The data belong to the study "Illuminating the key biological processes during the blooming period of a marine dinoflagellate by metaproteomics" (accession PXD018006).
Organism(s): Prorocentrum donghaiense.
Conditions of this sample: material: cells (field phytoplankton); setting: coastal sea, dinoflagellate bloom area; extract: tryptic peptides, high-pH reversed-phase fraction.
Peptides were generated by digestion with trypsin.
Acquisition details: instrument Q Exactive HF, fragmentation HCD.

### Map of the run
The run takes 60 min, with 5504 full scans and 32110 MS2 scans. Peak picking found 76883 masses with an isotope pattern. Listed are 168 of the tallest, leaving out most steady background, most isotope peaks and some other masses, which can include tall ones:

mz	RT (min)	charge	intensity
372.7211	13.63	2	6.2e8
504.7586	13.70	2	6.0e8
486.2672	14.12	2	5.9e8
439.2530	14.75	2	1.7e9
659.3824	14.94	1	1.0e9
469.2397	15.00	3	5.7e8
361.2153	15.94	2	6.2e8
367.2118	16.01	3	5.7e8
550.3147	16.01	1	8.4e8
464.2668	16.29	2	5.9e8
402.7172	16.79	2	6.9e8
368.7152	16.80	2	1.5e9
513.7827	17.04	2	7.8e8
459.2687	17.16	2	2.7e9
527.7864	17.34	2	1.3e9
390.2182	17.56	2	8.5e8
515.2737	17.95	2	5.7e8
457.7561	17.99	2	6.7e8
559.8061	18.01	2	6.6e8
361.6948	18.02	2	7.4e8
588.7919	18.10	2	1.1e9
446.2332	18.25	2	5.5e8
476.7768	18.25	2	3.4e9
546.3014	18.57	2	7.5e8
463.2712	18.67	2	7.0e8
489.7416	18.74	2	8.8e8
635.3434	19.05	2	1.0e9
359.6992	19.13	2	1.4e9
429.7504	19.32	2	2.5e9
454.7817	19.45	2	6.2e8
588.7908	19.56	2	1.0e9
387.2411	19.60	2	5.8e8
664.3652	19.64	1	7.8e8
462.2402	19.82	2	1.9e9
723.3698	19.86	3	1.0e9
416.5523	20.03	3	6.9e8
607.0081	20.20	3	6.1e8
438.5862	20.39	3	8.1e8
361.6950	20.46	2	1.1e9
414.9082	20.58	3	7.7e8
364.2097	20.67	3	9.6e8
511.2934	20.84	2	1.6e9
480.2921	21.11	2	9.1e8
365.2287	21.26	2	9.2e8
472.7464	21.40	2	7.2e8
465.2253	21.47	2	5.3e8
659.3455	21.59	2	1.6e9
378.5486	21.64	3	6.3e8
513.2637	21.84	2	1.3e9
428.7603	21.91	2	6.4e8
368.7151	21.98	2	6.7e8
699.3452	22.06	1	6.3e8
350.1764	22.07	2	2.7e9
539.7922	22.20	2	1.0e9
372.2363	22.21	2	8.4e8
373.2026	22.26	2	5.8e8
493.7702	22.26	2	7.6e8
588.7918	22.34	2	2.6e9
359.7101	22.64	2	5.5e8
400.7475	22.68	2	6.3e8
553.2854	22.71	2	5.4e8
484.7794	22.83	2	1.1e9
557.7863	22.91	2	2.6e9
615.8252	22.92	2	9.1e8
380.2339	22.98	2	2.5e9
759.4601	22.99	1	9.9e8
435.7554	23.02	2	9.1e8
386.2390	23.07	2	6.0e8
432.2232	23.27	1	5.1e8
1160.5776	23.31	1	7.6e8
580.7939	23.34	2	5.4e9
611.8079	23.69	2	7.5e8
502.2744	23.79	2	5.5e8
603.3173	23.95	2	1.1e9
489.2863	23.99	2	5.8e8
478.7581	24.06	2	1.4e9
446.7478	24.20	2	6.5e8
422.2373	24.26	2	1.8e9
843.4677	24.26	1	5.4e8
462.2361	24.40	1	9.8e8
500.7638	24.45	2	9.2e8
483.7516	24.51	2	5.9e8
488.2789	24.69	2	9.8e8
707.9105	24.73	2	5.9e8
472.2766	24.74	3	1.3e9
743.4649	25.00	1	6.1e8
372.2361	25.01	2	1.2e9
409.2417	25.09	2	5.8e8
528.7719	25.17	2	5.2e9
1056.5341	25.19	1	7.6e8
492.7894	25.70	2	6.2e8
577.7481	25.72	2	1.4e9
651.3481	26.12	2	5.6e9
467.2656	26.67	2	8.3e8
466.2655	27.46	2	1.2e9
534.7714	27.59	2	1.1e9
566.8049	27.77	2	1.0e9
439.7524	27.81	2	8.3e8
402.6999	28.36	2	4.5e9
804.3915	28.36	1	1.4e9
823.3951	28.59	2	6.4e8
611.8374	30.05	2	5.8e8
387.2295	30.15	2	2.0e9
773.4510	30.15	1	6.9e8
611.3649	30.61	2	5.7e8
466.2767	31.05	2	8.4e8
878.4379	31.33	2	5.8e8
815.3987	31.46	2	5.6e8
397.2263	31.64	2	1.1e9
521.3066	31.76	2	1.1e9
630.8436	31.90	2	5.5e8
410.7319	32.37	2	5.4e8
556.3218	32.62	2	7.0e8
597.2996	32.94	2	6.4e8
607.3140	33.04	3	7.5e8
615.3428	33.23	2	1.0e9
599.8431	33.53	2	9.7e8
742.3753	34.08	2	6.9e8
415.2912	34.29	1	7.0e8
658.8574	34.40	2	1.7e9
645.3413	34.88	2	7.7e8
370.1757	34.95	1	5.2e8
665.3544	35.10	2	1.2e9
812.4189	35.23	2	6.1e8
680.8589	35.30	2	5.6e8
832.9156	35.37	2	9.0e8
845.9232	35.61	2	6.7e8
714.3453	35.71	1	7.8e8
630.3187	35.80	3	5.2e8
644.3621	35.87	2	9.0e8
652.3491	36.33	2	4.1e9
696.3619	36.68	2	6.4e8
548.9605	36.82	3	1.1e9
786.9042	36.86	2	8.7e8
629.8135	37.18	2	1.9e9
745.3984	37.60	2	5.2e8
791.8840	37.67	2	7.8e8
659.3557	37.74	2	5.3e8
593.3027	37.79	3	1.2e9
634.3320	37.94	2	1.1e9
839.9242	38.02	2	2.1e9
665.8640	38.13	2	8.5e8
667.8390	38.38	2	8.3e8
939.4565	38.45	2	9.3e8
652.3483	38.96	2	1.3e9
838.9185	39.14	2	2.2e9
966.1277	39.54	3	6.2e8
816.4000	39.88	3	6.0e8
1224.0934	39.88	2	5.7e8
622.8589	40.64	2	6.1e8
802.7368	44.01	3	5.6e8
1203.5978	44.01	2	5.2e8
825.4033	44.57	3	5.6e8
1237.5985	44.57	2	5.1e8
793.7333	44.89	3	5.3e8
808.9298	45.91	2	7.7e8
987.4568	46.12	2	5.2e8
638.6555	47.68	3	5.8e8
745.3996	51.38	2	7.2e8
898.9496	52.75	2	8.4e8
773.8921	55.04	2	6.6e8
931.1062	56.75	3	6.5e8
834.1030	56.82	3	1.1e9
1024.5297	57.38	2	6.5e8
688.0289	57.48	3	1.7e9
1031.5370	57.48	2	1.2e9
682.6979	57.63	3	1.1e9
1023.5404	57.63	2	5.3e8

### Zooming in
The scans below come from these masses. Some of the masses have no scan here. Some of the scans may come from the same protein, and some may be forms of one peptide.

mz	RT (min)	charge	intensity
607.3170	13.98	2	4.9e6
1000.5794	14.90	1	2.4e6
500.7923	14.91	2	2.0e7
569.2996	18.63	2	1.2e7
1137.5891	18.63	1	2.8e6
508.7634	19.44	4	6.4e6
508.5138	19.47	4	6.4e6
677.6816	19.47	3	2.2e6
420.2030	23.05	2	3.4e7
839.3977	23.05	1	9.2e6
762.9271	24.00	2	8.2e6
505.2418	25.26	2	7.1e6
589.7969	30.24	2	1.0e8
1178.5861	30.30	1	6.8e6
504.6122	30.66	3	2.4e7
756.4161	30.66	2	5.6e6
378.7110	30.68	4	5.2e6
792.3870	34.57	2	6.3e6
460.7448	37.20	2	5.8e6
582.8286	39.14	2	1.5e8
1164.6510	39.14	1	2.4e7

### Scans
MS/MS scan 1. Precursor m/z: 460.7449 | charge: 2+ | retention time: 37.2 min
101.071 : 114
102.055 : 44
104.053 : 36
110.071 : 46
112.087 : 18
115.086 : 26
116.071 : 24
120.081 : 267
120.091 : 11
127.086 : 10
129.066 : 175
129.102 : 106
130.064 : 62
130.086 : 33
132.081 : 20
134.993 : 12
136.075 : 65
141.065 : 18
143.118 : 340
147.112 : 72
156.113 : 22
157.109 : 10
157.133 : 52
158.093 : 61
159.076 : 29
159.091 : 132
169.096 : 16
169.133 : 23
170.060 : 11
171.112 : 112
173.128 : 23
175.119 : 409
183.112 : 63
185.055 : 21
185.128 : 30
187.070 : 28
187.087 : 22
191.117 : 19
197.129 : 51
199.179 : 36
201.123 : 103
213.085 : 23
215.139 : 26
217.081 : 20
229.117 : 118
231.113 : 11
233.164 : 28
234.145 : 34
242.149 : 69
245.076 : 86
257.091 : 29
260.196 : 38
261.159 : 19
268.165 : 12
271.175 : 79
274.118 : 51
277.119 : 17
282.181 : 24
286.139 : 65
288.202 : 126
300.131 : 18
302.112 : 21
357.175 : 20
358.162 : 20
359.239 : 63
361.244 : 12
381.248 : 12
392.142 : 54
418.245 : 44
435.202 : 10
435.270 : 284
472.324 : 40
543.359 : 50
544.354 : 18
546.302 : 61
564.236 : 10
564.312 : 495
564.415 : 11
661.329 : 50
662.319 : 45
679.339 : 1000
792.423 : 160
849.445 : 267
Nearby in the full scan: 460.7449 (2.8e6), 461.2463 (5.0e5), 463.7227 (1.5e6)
Ranked matches:
* AGLDEFLR	98%
Annotation:
- y1+, 175.12
- y2+, 288.20
- y3+, 435.27
- y4+, 564.31
- y5+, 679.34
- y6+, 792.42
- y7+, 849.45
- b2+, 129.07
- b3+, 242.15
- b4+, 357.18
- y1-H2O+, 157.11
- y1-NH3+, 158.09
- y2-NH3+, 271.18
- y3-NH3+, 418.25
- y4-H2O+, 546.30
- y5-H2O+, 661.33
- y5-NH3+, 662.32
- a2+, 101.07
- GL-CO internal, 143.12
- GL internal, 171.11
- LD-CO internal, 201.12
- DE-CO internal, 217.08
- LD internal, 229.12
- FL-CO internal, 233.16
- DE internal, 245.08
- FL internal, 261.16
- EF internal, 277.12
- GLD internal, 286.14
- LDE internal, 358.16
- DEF internal, 392.14
- imm E, 102.06
- imm R-NH3, 112.09
- imm F, 120.08

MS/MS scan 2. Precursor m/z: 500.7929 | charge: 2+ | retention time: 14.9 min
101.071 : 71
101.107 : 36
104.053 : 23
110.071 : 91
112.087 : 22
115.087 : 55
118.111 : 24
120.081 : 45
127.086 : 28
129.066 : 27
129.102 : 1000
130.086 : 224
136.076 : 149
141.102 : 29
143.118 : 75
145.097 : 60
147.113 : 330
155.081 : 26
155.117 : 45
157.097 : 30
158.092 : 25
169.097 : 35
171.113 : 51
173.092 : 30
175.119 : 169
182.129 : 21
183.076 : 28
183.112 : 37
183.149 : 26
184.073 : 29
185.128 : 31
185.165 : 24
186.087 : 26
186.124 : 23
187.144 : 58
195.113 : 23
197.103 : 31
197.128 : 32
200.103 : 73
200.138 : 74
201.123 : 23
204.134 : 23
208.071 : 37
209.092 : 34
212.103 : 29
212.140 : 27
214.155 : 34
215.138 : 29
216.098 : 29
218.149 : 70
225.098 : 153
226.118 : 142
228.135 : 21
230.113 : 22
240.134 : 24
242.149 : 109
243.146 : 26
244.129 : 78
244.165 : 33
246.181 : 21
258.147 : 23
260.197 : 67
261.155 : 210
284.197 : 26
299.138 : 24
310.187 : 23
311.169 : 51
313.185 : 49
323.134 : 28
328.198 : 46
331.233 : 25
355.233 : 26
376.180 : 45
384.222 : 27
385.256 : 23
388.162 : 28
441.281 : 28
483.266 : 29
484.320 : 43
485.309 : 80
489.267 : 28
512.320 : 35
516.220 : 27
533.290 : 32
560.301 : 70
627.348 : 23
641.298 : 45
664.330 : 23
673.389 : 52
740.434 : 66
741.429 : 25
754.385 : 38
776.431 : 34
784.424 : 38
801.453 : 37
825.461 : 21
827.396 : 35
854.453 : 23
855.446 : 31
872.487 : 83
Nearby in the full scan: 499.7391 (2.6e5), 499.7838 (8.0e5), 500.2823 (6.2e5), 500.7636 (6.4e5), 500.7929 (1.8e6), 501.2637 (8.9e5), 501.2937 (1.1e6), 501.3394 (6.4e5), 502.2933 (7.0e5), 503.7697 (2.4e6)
Ranked matches:
* KAQIALDNK	99%
Annotation:
- y1+, 147.11
- y2+, 261.16
- y3+, 376.18
- y4+, 489.27
- y5+, 560.30
- y6+, 673.39
- y7+, 801.45
- y8+, 872.49
- b2+, 200.14
- b3+, 328.20
- b4+, 441.28
- b5+, 512.32
- b7+, 740.43
- y1-H2O+, 129.10
- y1-NH3+, 130.09
- y2-H2O+, 243.15
- y2-NH3+, 244.13
- y7-NH3+, 784.42
- y8-NH3+, 855.45
- b2-H2O+, 182.13
- b2-NH3+, 183.11
- b3-H2O+, 310.19
- b3-NH3+, 311.17
- b4-H2O++, 212.14
- a1+, 101.11
- AQI internal, 313.19
- AQIA internal, 384.22
- imm Q, 101.07

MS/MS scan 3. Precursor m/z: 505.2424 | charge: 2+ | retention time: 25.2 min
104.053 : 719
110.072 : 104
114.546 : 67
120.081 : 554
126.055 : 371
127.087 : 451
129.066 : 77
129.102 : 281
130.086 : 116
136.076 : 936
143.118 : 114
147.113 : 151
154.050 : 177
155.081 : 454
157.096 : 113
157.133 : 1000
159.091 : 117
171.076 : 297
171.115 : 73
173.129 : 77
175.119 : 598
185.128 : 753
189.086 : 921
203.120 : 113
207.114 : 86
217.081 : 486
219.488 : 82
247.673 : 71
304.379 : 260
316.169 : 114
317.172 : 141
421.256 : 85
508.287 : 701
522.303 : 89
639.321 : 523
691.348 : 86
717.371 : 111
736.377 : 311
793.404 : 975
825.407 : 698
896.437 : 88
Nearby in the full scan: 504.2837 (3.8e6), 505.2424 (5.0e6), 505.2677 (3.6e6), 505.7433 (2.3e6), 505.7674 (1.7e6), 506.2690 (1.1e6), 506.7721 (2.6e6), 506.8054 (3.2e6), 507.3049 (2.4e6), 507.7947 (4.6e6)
Ranked matches:
* SEGPMGLYR	99%
Annotation:
- y1+, 175.12
- y4+, 508.29
- y5+, 639.32
- y6+, 736.38
- y7+, 793.40
- b2+, 217.08
- a2+, 189.09
- GP-CO internal, 127.09
- GP internal, 155.08
- imm M, 104.05
- imm Y, 136.08

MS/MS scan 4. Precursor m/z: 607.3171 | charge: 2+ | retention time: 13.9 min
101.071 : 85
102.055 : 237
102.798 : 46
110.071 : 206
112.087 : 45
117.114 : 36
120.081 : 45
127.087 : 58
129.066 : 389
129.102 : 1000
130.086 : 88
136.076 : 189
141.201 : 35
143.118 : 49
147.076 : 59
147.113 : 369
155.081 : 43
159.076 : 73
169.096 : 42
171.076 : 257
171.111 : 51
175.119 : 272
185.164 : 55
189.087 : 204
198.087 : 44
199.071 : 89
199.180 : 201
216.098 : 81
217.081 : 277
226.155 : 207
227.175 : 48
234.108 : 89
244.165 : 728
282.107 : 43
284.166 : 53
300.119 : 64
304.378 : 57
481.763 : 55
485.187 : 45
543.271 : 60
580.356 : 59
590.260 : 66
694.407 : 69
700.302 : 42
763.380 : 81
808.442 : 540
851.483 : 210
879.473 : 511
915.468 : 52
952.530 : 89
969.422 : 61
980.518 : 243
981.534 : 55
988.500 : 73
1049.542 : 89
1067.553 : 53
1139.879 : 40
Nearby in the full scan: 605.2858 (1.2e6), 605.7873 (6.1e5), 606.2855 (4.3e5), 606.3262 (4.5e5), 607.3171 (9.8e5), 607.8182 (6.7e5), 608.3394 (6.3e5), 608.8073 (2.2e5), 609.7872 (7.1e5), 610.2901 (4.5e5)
Ranked matches: no peptide assigned

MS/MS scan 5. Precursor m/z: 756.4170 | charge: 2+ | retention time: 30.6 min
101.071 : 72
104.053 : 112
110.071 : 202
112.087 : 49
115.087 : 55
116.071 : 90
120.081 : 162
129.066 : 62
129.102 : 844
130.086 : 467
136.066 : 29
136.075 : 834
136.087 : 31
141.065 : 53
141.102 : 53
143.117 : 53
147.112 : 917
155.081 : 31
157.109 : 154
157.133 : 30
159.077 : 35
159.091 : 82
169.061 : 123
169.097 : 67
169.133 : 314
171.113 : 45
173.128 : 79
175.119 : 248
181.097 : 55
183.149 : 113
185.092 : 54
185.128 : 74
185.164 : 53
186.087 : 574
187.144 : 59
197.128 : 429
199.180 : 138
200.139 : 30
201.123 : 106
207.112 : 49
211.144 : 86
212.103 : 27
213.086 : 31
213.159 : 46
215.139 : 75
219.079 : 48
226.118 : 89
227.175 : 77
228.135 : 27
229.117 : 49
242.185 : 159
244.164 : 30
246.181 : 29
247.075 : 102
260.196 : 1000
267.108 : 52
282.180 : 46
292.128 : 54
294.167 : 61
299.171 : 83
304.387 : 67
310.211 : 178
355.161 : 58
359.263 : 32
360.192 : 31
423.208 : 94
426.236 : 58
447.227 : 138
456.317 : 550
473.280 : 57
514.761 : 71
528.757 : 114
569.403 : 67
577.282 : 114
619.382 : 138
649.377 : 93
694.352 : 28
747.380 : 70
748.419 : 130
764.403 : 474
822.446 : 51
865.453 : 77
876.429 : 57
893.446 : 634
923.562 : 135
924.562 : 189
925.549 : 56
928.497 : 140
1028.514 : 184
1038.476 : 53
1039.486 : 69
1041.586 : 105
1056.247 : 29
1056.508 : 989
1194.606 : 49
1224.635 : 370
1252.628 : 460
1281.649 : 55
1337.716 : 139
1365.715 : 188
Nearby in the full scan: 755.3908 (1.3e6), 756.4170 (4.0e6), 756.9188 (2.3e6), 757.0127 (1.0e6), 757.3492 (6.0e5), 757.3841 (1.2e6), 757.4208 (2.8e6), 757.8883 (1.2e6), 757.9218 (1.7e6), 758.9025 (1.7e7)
Ranked matches:
* RHELLDEYPVLK	99%
Annotation:
- y1+, 147.11
- y2+, 260.20
- y3+, 359.26
- y4+, 456.32
- y5+, 619.38
- y6+, 748.42
- b2+, 294.17
- b3+, 423.21
- b5+, 649.38
- b6+, 764.40
- b7+, 893.45
- b7++, 447.23
- b8+, 1056.51
- b8++, 528.76
- b9++, 577.28
- b10+, 1252.63
- b11+, 1365.72
- y1-H2O+, 129.10
- y1-NH3+, 130.09
- y2-H2O+, 242.19
- y11-H2O+, 1337.72
- b6-NH3+, 747.38
- b8-NH3+, 1039.49
- a7+, 865.45
- a8+, 1028.51
- a10+, 1224.64
- PV-CO internal, 169.13
- VL-CO internal, 185.16
- PV internal, 197.13
- LL-CO internal, 199.18
- LD-CO internal, 201.12
- VL internal, 213.16
- LL internal, 227.18
- LD internal, 229.12
- HE internal, 267.11
- PVL internal, 310.21
- YPV internal, 360.19
- imm H, 110.07
- imm R-NH3, 112.09
- imm Y, 136.08

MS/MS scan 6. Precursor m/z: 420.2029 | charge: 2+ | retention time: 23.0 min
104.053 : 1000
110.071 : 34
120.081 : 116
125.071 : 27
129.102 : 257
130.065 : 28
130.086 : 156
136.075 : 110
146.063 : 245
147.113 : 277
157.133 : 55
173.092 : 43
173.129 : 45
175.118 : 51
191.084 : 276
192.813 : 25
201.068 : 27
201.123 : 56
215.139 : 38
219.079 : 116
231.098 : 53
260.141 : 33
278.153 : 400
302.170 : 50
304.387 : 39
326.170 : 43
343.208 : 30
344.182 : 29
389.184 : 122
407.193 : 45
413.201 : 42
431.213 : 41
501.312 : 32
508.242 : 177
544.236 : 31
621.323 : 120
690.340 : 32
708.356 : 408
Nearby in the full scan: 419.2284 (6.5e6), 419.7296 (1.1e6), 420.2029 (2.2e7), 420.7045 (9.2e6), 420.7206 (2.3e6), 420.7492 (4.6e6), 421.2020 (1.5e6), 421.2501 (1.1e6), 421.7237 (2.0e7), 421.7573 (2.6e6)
Ranked matches:
* MSLTEMK	99%
Annotation:
- y1+, 147.11
- y2+, 278.15
- y3+, 407.19
- y4+, 508.24
- y5+, 621.32
- y6+, 708.36
- b2+, 219.08
- y1-H2O+, 129.10
- y1-NH3+, 130.09
- y2-H2O+, 260.14
- y3-H2O+, 389.18
- y6-H2O+, 690.34
- b2-H2O+, 201.07
- b5-H2O+, 544.24
- a2+, 191.08
- SL-CO internal, 173.13
- SL internal, 201.12
- LT internal, 215.14
- TE internal, 231.10
- SLT internal, 302.17
- LTE-H2O internal, 326.17
- LTE internal, 344.18
- SLTE internal, 431.21
- imm M, 104.05

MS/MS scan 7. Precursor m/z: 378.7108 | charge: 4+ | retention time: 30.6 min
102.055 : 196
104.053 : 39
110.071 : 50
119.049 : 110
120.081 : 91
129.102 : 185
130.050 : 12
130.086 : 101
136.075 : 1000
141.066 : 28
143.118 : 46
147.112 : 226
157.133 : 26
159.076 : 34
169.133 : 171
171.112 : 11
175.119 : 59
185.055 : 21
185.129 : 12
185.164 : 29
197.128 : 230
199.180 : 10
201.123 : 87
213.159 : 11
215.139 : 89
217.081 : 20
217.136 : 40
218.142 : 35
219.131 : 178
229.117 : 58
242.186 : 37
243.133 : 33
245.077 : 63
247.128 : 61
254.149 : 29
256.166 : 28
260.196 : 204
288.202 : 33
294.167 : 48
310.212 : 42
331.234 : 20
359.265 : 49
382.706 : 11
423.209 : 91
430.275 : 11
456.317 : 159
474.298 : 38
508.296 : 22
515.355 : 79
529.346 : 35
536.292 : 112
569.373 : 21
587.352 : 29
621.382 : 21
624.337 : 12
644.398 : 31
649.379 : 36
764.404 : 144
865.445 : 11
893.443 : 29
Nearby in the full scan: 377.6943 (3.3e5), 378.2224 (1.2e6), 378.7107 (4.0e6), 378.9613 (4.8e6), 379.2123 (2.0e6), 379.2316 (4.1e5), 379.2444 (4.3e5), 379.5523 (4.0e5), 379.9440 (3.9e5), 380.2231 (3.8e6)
Same neutral mass as scan 5, at another charge and at about the same time. The peaks in common include scan 5's b3+, b5+, b6+, b7+, y1+, y2+, y3+ and y4+.
Ranked matches:
* RHELLDEYPVLK	99%
Annotation:
- y1+, 147.11
- y2+, 260.20
- y3+, 359.27
- y4+, 456.32
- b2+, 294.17
- b3+, 423.21
- b4+, 536.29
- b5+, 649.38
- b6+, 764.40
- b6++, 382.71
- b7+, 893.44
- y1-H2O+, 129.10
- y1-NH3+, 130.09
- y2-H2O+, 242.19
- a4+, 508.30
- a5+, 621.38
- a7+, 865.45
- PV-CO internal, 169.13
- VL-CO internal, 185.16
- PV internal, 197.13
- LD-CO internal, 201.12
- VL internal, 213.16
- EL-CO internal, 215.14
- DE-CO internal, 217.08
- LD internal, 229.12
- EL internal, 243.13
- DE internal, 245.08
- PVL internal, 310.21
- imm E, 102.06
- imm H, 110.07
- imm Y, 136.08

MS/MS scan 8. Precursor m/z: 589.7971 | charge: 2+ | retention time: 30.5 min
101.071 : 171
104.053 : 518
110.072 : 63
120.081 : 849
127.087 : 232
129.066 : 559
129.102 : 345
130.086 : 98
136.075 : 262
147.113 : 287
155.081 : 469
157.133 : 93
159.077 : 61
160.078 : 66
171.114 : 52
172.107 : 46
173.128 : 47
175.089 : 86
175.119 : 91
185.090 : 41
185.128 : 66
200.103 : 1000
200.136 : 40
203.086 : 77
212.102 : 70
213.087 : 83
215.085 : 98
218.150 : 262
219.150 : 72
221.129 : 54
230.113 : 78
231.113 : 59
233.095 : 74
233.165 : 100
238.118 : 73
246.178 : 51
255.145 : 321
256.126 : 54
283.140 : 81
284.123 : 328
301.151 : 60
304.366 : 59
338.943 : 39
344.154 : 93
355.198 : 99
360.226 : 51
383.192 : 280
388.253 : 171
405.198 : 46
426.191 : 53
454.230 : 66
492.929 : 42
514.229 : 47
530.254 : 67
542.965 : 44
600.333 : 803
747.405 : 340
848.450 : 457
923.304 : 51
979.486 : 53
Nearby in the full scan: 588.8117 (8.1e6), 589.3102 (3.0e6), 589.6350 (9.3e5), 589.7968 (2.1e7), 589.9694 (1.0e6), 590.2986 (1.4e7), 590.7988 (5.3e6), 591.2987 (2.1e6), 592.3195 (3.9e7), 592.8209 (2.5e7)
Ranked matches:
* AGAMTFPDAVAK	99%
Annotation:
- y1+, 147.11
- y2+, 218.15
- y4+, 388.25
- y6+, 600.33
- y7+, 747.41
- y8+, 848.45
- y9+, 979.49
- b2+, 129.07
- b3+, 200.10
- y1-H2O+, 129.10
- y1-NH3+, 130.09
- a2+, 101.07
- a3+, 172.11
- AV internal, 171.11
- AM-CO internal, 175.09
- PD-CO internal, 185.09
- AM internal, 203.09
- PD internal, 213.09
- MT-H2O internal, 215.09
- MT internal, 233.10
- PDA internal, 284.12
- PDAV internal, 383.19
- PDAVA internal, 454.23
- imm M, 104.05
- imm F, 120.08

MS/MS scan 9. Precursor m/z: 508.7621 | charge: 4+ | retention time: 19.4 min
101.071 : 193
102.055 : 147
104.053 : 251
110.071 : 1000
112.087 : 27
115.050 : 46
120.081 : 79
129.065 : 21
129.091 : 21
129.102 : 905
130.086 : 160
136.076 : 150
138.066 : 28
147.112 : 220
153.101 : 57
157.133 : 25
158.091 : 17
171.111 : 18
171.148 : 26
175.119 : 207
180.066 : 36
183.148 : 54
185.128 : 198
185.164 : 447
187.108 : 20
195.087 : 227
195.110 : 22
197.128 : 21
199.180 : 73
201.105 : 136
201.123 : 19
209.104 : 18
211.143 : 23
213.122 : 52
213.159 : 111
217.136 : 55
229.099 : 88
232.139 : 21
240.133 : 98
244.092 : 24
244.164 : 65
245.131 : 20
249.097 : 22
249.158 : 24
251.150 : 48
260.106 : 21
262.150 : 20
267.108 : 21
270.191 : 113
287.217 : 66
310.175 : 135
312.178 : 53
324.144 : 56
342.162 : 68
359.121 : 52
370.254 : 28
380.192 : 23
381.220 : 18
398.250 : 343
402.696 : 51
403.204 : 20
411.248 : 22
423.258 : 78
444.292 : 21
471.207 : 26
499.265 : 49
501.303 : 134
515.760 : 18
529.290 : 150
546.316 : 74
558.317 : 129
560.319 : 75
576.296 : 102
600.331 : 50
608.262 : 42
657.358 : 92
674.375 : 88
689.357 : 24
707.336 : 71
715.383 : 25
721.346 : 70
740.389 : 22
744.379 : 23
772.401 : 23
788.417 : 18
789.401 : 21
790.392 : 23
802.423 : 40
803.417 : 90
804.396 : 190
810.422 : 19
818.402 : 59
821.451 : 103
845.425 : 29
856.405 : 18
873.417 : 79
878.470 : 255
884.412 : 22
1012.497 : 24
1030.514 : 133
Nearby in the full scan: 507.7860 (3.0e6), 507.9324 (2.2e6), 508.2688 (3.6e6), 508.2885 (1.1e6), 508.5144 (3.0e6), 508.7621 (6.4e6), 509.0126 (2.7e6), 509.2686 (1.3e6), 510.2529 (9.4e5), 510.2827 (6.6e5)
Ranked matches:
* RLQMQSEKP[Oxidation]VEEHLYK with an M+1 precursor	99%
Annotation:
- y1+, 147.11
- y2+, 310.18
- y3+, 423.26
- y4+, 560.32
- y5+, 689.36
- y6+, 818.40
- y8+, 1030.51
- y8++, 515.76
- b2+, 270.19
- b3+, 398.25
- b4+, 529.29
- b5+, 657.36
- b6+, 744.38
- b7+, 873.42
- y1-H2O+, 129.10
- y1-NH3+, 130.09
- y8-H2O+, 1012.50
- b3-NH3+, 381.22
- b7-NH3+, 856.41
- a3+, 370.25
- a7+, 845.43
- P[Oxidation]VE internal, 342.16
- EHL internal, 380.19
- P[Oxidation]VEE internal, 471.21
- P[Oxidation]VEEH internal, 608.26
- P[Oxidation]VEEHL internal, 721.35
- imm Q, 101.07
- imm E, 102.06
- imm M, 104.05
- imm H, 110.07
- imm R-NH3, 112.09
- imm Y, 136.08

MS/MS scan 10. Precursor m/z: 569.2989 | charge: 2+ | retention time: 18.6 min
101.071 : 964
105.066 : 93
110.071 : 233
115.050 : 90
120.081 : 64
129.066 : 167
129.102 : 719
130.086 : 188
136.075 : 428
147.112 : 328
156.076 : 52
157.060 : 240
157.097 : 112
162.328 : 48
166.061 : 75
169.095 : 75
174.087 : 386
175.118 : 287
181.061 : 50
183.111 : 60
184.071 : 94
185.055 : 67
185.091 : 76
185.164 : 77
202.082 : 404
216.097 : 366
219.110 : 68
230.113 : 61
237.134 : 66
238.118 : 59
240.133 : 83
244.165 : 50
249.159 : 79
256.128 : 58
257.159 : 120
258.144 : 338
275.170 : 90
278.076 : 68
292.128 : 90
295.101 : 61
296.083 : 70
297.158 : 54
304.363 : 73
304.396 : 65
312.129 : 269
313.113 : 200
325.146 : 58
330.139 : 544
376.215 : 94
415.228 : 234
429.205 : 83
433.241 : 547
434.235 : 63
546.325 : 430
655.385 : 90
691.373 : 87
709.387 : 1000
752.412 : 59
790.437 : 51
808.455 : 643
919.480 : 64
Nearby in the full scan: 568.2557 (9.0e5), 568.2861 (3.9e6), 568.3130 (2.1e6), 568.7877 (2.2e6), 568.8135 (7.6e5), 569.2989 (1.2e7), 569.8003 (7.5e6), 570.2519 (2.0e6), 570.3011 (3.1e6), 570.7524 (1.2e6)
Ranked matches:
* NSQVYLGTQK	99%
Annotation:
- y1+, 147.11
- y2+, 275.17
- y3+, 376.22
- y4+, 433.24
- y5+, 546.33
- y6+, 709.39
- y7+, 808.46
- b2+, 202.08
- b3+, 330.14
- b4+, 429.21
- y1-H2O+, 129.10
- y1-NH3+, 130.09
- y2-H2O+, 257.16
- y2-NH3+, 258.14
- y4-H2O+, 415.23
- y6-H2O+, 691.37
- y7-H2O+, 790.44
- y8-NH3+, 919.48
- b2-H2O+, 184.07
- b2-NH3+, 185.06
- b3-H2O+, 312.13
- b3-NH3+, 313.11
- a2+, 174.09
- SQ internal, 216.10
- TQ internal, 230.11
- imm Q, 101.07
- imm Y, 136.08

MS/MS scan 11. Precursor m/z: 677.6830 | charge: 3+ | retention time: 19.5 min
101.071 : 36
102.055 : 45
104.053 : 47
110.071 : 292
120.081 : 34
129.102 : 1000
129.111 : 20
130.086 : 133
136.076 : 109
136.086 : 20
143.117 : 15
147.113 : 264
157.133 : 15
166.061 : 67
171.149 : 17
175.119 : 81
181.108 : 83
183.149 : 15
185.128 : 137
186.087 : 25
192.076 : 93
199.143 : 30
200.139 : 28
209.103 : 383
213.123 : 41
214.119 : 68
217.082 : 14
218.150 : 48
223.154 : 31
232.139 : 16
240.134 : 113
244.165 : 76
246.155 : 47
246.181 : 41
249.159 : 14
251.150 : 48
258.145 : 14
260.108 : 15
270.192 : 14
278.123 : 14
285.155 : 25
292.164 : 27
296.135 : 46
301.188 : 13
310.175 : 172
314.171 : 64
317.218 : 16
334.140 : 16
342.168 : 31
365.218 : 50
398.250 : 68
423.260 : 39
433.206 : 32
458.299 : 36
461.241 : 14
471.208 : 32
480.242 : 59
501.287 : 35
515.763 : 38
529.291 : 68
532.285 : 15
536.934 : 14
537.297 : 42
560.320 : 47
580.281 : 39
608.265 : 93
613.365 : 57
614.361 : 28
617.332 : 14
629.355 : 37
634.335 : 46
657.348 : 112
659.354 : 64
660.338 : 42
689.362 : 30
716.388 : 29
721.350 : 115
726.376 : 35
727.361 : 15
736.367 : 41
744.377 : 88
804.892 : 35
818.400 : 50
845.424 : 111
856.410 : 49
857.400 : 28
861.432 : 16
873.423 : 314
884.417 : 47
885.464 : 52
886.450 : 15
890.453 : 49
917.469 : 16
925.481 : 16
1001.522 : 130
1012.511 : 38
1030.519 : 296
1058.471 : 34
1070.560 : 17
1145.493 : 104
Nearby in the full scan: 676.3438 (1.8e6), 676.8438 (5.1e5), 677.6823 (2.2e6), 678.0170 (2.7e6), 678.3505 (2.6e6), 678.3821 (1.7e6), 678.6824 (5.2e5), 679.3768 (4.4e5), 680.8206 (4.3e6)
Ranked matches:
* RLQMQSEKP[Oxidation]VEEHLYK	90%
Annotation:
- y1+, 147.11
- y2+, 310.18
- y3+, 423.26
- y4+, 560.32
- y5+, 689.36
- y6+, 818.40
- y7+, 917.47
- y8+, 1030.52
- y8++, 515.76
- b2+, 270.19
- b3+, 398.25
- b4+, 529.29
- b5+, 657.35
- b6+, 744.38
- b7+, 873.42
- b8+, 1001.52
- b12++, 736.37
- b13++, 804.89
- b14++, 861.43
- y1-H2O+, 129.10
- y1-NH3+, 130.09
- y2-H2O+, 292.16
- y8-H2O+, 1012.51
- b6-H2O+, 726.38
- b6-NH3+, 727.36
- a5+, 629.36
- a6+, 716.39
- a7+, 845.42
- P[Oxidation]VE internal, 342.17
- P[Oxidation]VEE internal, 471.21
- P[Oxidation]VEEH internal, 608.27
- P[Oxidation]VEEHL internal, 721.35
- imm Q, 101.07
- imm E, 102.06
- imm M, 104.05
- imm H, 110.07
- imm Y, 136.08

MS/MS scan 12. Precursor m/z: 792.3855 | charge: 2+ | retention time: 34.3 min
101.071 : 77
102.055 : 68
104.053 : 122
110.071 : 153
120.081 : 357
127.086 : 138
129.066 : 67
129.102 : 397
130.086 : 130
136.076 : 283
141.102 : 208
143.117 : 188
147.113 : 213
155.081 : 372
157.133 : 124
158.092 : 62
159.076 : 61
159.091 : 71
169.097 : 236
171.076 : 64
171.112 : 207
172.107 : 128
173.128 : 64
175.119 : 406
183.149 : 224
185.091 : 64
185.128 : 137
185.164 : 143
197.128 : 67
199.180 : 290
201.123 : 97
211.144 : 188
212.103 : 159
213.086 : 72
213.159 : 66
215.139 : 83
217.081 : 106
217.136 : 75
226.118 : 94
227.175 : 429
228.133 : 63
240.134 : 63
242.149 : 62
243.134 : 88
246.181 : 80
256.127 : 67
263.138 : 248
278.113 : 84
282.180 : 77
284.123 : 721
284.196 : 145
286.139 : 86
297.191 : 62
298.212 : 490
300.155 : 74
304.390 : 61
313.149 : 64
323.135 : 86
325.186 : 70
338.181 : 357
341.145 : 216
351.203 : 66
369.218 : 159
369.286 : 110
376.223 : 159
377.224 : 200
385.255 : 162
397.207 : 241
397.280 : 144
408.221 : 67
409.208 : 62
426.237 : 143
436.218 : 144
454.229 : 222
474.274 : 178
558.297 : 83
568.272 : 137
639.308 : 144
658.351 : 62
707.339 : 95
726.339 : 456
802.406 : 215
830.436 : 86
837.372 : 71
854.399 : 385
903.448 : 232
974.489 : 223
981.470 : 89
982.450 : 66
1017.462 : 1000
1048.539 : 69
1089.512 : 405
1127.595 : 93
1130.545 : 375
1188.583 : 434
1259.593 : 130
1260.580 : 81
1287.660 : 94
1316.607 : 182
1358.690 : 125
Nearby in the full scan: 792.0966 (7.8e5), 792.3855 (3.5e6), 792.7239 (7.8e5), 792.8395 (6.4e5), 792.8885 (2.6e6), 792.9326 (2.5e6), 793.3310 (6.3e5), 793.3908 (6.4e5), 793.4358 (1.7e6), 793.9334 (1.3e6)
Ranked matches:
* LGPGEIYQSATEYR	99%
Annotation:
- y1+, 175.12
- y2+, 338.18
- y4+, 568.27
- y5+, 639.31
- y6+, 726.34
- y7+, 854.40
- y8+, 1017.46
- y9+, 1130.55
- y10+, 1259.59
- y11+, 1316.61
- y12++, 707.34
- b2+, 171.11
- b4+, 325.19
- b5+, 454.23
- y1-NH3+, 158.09
- y7-NH3+, 837.37
- b5-H2O+, 436.22
- a2+, 143.12
- a4+, 297.19
- a5+, 426.24
- GPG internal, 212.10
- PGE internal, 284.12
- GEI internal, 300.16
- GPGE internal, 341.15
- PGEI internal, 397.21
- imm Q, 101.07
- imm E, 102.06
- imm Y, 136.08

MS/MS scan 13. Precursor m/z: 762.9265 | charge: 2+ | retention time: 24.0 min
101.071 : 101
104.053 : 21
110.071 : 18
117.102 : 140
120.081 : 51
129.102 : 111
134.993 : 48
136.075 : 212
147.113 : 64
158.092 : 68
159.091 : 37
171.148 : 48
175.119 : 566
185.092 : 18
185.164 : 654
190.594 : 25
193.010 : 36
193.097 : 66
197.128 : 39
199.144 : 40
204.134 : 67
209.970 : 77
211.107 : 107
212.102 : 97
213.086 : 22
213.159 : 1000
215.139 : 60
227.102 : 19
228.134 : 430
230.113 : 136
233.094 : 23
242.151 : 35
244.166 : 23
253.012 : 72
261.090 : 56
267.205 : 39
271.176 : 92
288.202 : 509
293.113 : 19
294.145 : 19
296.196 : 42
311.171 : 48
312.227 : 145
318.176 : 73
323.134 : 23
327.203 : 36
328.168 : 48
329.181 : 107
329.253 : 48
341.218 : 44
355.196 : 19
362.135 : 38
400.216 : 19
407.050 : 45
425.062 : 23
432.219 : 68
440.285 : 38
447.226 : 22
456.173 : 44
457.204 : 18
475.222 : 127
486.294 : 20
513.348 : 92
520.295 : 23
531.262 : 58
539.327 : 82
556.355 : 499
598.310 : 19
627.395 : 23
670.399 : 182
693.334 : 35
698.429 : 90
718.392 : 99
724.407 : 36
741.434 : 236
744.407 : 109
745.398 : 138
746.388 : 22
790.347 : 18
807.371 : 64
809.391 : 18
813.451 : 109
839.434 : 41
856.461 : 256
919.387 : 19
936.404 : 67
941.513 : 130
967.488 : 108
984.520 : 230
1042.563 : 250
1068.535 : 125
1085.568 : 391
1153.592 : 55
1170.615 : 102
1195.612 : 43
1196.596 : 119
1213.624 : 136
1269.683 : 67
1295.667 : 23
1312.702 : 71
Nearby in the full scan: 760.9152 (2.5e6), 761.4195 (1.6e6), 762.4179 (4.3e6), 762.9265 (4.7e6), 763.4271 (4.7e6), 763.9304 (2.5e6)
Ranked matches:
* LVVQTQDANPK[Carbamyl]IR	90%
Annotation:
- y1+, 175.12
- y2+, 288.20
- y4+, 556.36
- y5+, 670.40
- y6+, 741.43
- y7+, 856.46
- y8+, 984.52
- y9+, 1085.57
- y10+, 1213.62
- y11+, 1312.70
- b2+, 213.16
- b3+, 312.23
- b4+, 440.29
- y1-NH3+, 158.09
- y2-NH3+, 271.18
- y4-NH3+, 539.33
- y6-NH3+, 724.41
- y7-NH3+, 839.43
- y8-NH3+, 967.49
- y9-NH3+, 1068.54
- y10-H2O+, 1195.61
- y10-NH3+, 1196.60
- y10-H2O++, 598.31
- y11-NH3+, 1295.67
- a2+, 185.16
- VV-CO internal, 171.15
- VV internal, 199.14
- NP internal, 212.10
- VQ internal, 228.13
- QT internal, 230.11
- VQT-H2O internal, 311.17
- VVQ internal, 327.20
- VQT internal, 329.18
- imm Q, 101.07

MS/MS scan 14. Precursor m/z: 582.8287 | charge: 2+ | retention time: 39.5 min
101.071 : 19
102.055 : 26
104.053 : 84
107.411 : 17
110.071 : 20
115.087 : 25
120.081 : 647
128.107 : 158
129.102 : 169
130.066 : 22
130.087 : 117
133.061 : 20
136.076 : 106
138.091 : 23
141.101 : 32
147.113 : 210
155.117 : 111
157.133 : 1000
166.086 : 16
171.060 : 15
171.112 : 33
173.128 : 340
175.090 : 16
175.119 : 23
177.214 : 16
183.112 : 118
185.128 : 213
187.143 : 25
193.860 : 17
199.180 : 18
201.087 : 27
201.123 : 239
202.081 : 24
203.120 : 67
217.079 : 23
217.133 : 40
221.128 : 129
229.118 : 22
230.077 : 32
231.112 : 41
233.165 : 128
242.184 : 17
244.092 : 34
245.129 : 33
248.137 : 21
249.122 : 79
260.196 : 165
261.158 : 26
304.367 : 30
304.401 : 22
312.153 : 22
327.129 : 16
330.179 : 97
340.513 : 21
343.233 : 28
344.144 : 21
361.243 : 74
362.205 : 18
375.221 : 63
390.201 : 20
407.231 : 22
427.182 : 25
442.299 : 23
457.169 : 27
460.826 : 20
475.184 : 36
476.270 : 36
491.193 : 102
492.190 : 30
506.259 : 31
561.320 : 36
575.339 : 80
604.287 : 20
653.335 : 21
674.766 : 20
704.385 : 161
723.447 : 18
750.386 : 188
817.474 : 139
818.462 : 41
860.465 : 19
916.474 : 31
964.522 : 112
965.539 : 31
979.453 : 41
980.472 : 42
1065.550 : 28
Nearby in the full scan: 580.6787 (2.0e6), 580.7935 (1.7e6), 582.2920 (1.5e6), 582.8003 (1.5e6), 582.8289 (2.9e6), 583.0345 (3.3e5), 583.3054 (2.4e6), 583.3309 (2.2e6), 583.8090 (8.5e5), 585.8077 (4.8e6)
Ranked matches:
* VTFLEVDTLK	99%
Annotation:
- y1+, 147.11
- y2+, 260.20
- y3+, 361.24
- y4+, 476.27
- y5+, 575.34
- y6+, 704.39
- b2+, 201.12
- y1-H2O+, 129.10
- y1-NH3+, 130.09
- y2-H2O+, 242.18
- y3-H2O+, 343.23
- b2-H2O+, 183.11
- b3-H2O+, 330.18
- a2+, 173.13
- EVD internal, 344.14
- TFL internal, 362.21
- FLE internal, 390.20
- imm E, 102.06
- imm F, 120.08

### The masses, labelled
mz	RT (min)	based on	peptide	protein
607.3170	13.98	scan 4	unlabelled	-
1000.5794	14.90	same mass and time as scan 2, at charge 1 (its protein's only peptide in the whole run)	KAQIALDNK	Uncharacterized protein (A0ABN9SXL7) (rests on one peptide)
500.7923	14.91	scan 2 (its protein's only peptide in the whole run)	KAQIALDNK	Uncharacterized protein (A0ABN9SXL7) (rests on one peptide)
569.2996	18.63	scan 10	NSQVYLGTQK	Acetyl-CoA carboxylase (A0ABN9XVH8)
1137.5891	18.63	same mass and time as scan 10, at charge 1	NSQVYLGTQK	Acetyl-CoA carboxylase (A0ABN9XVH8)
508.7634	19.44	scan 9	RLQMQSEKP[Oxidation]VEEHLYK with an M+1 precursor	ADP/ATP translocase (A0ABN9QYF4)
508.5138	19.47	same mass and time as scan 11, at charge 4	RLQMQSEKP[Oxidation]VEEHLYK	ADP/ATP translocase (A0ABN9QYF4)
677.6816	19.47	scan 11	RLQMQSEKP[Oxidation]VEEHLYK	ADP/ATP translocase (A0ABN9QYF4)
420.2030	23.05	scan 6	MSLTEMK	isocitrate lyase (A0ABN9U5Q3)
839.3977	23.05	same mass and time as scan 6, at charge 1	MSLTEMK	isocitrate lyase (A0ABN9U5Q3)
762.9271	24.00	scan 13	LVVQTQDANPK[Carbamyl]IR	ADP/ATP translocase (A0ABN9QYF4)
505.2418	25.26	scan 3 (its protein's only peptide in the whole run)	SEGPMGLYR	Uncharacterized protein (A0ABN9QTS4) (rests on one peptide)
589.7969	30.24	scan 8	AGAMTFPDAVAK	a variant or close relative of isocitrate lyase (A0ABN9U5Q3)
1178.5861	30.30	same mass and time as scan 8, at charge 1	AGAMTFPDAVAK	a variant or close relative of isocitrate lyase (A0ABN9U5Q3)
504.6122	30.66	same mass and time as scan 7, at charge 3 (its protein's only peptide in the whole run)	RHELLDEYPVLK	Uncharacterized protein (A0ABN9QET7) (rests on one peptide)
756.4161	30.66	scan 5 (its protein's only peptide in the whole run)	RHELLDEYPVLK	Uncharacterized protein (A0ABN9QET7) (rests on one peptide)
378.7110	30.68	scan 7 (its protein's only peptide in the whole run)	RHELLDEYPVLK	Uncharacterized protein (A0ABN9QET7) (rests on one peptide)
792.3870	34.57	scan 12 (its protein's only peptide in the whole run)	LGPGEIYQSATEYR	Aldose 1-epimerase (A0ABN9QGX6) (rests on one peptide)
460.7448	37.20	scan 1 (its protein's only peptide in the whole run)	AGLDEFLR	FCP1 homology domain-containing protein (A0ABN9TTM7) (rests on one peptide)
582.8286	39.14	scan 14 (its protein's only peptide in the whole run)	VTFLEVDTLK	Uncharacterized protein (A0ABN9VDH7) (rests on one peptide)
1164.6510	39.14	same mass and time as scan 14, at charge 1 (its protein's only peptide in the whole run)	VTFLEVDTLK	Uncharacterized protein (A0ABN9VDH7) (rests on one peptide)

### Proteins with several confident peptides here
- Scans 6 and 8: 2 peptides of isocitrate lyase (PCOR1329_LOCUS45473, A0ABN9U5Q3, Prorocentrum cordatum) or of its close relatives.
- Scans 9, 11 and 13: 2 peptides of ADP/ATP translocase (PCOR1329_LOCUS15689, A0ABN9QYF4, Prorocentrum cordatum). These scans cover residues 75-87 and 281-296 of its 345 residues.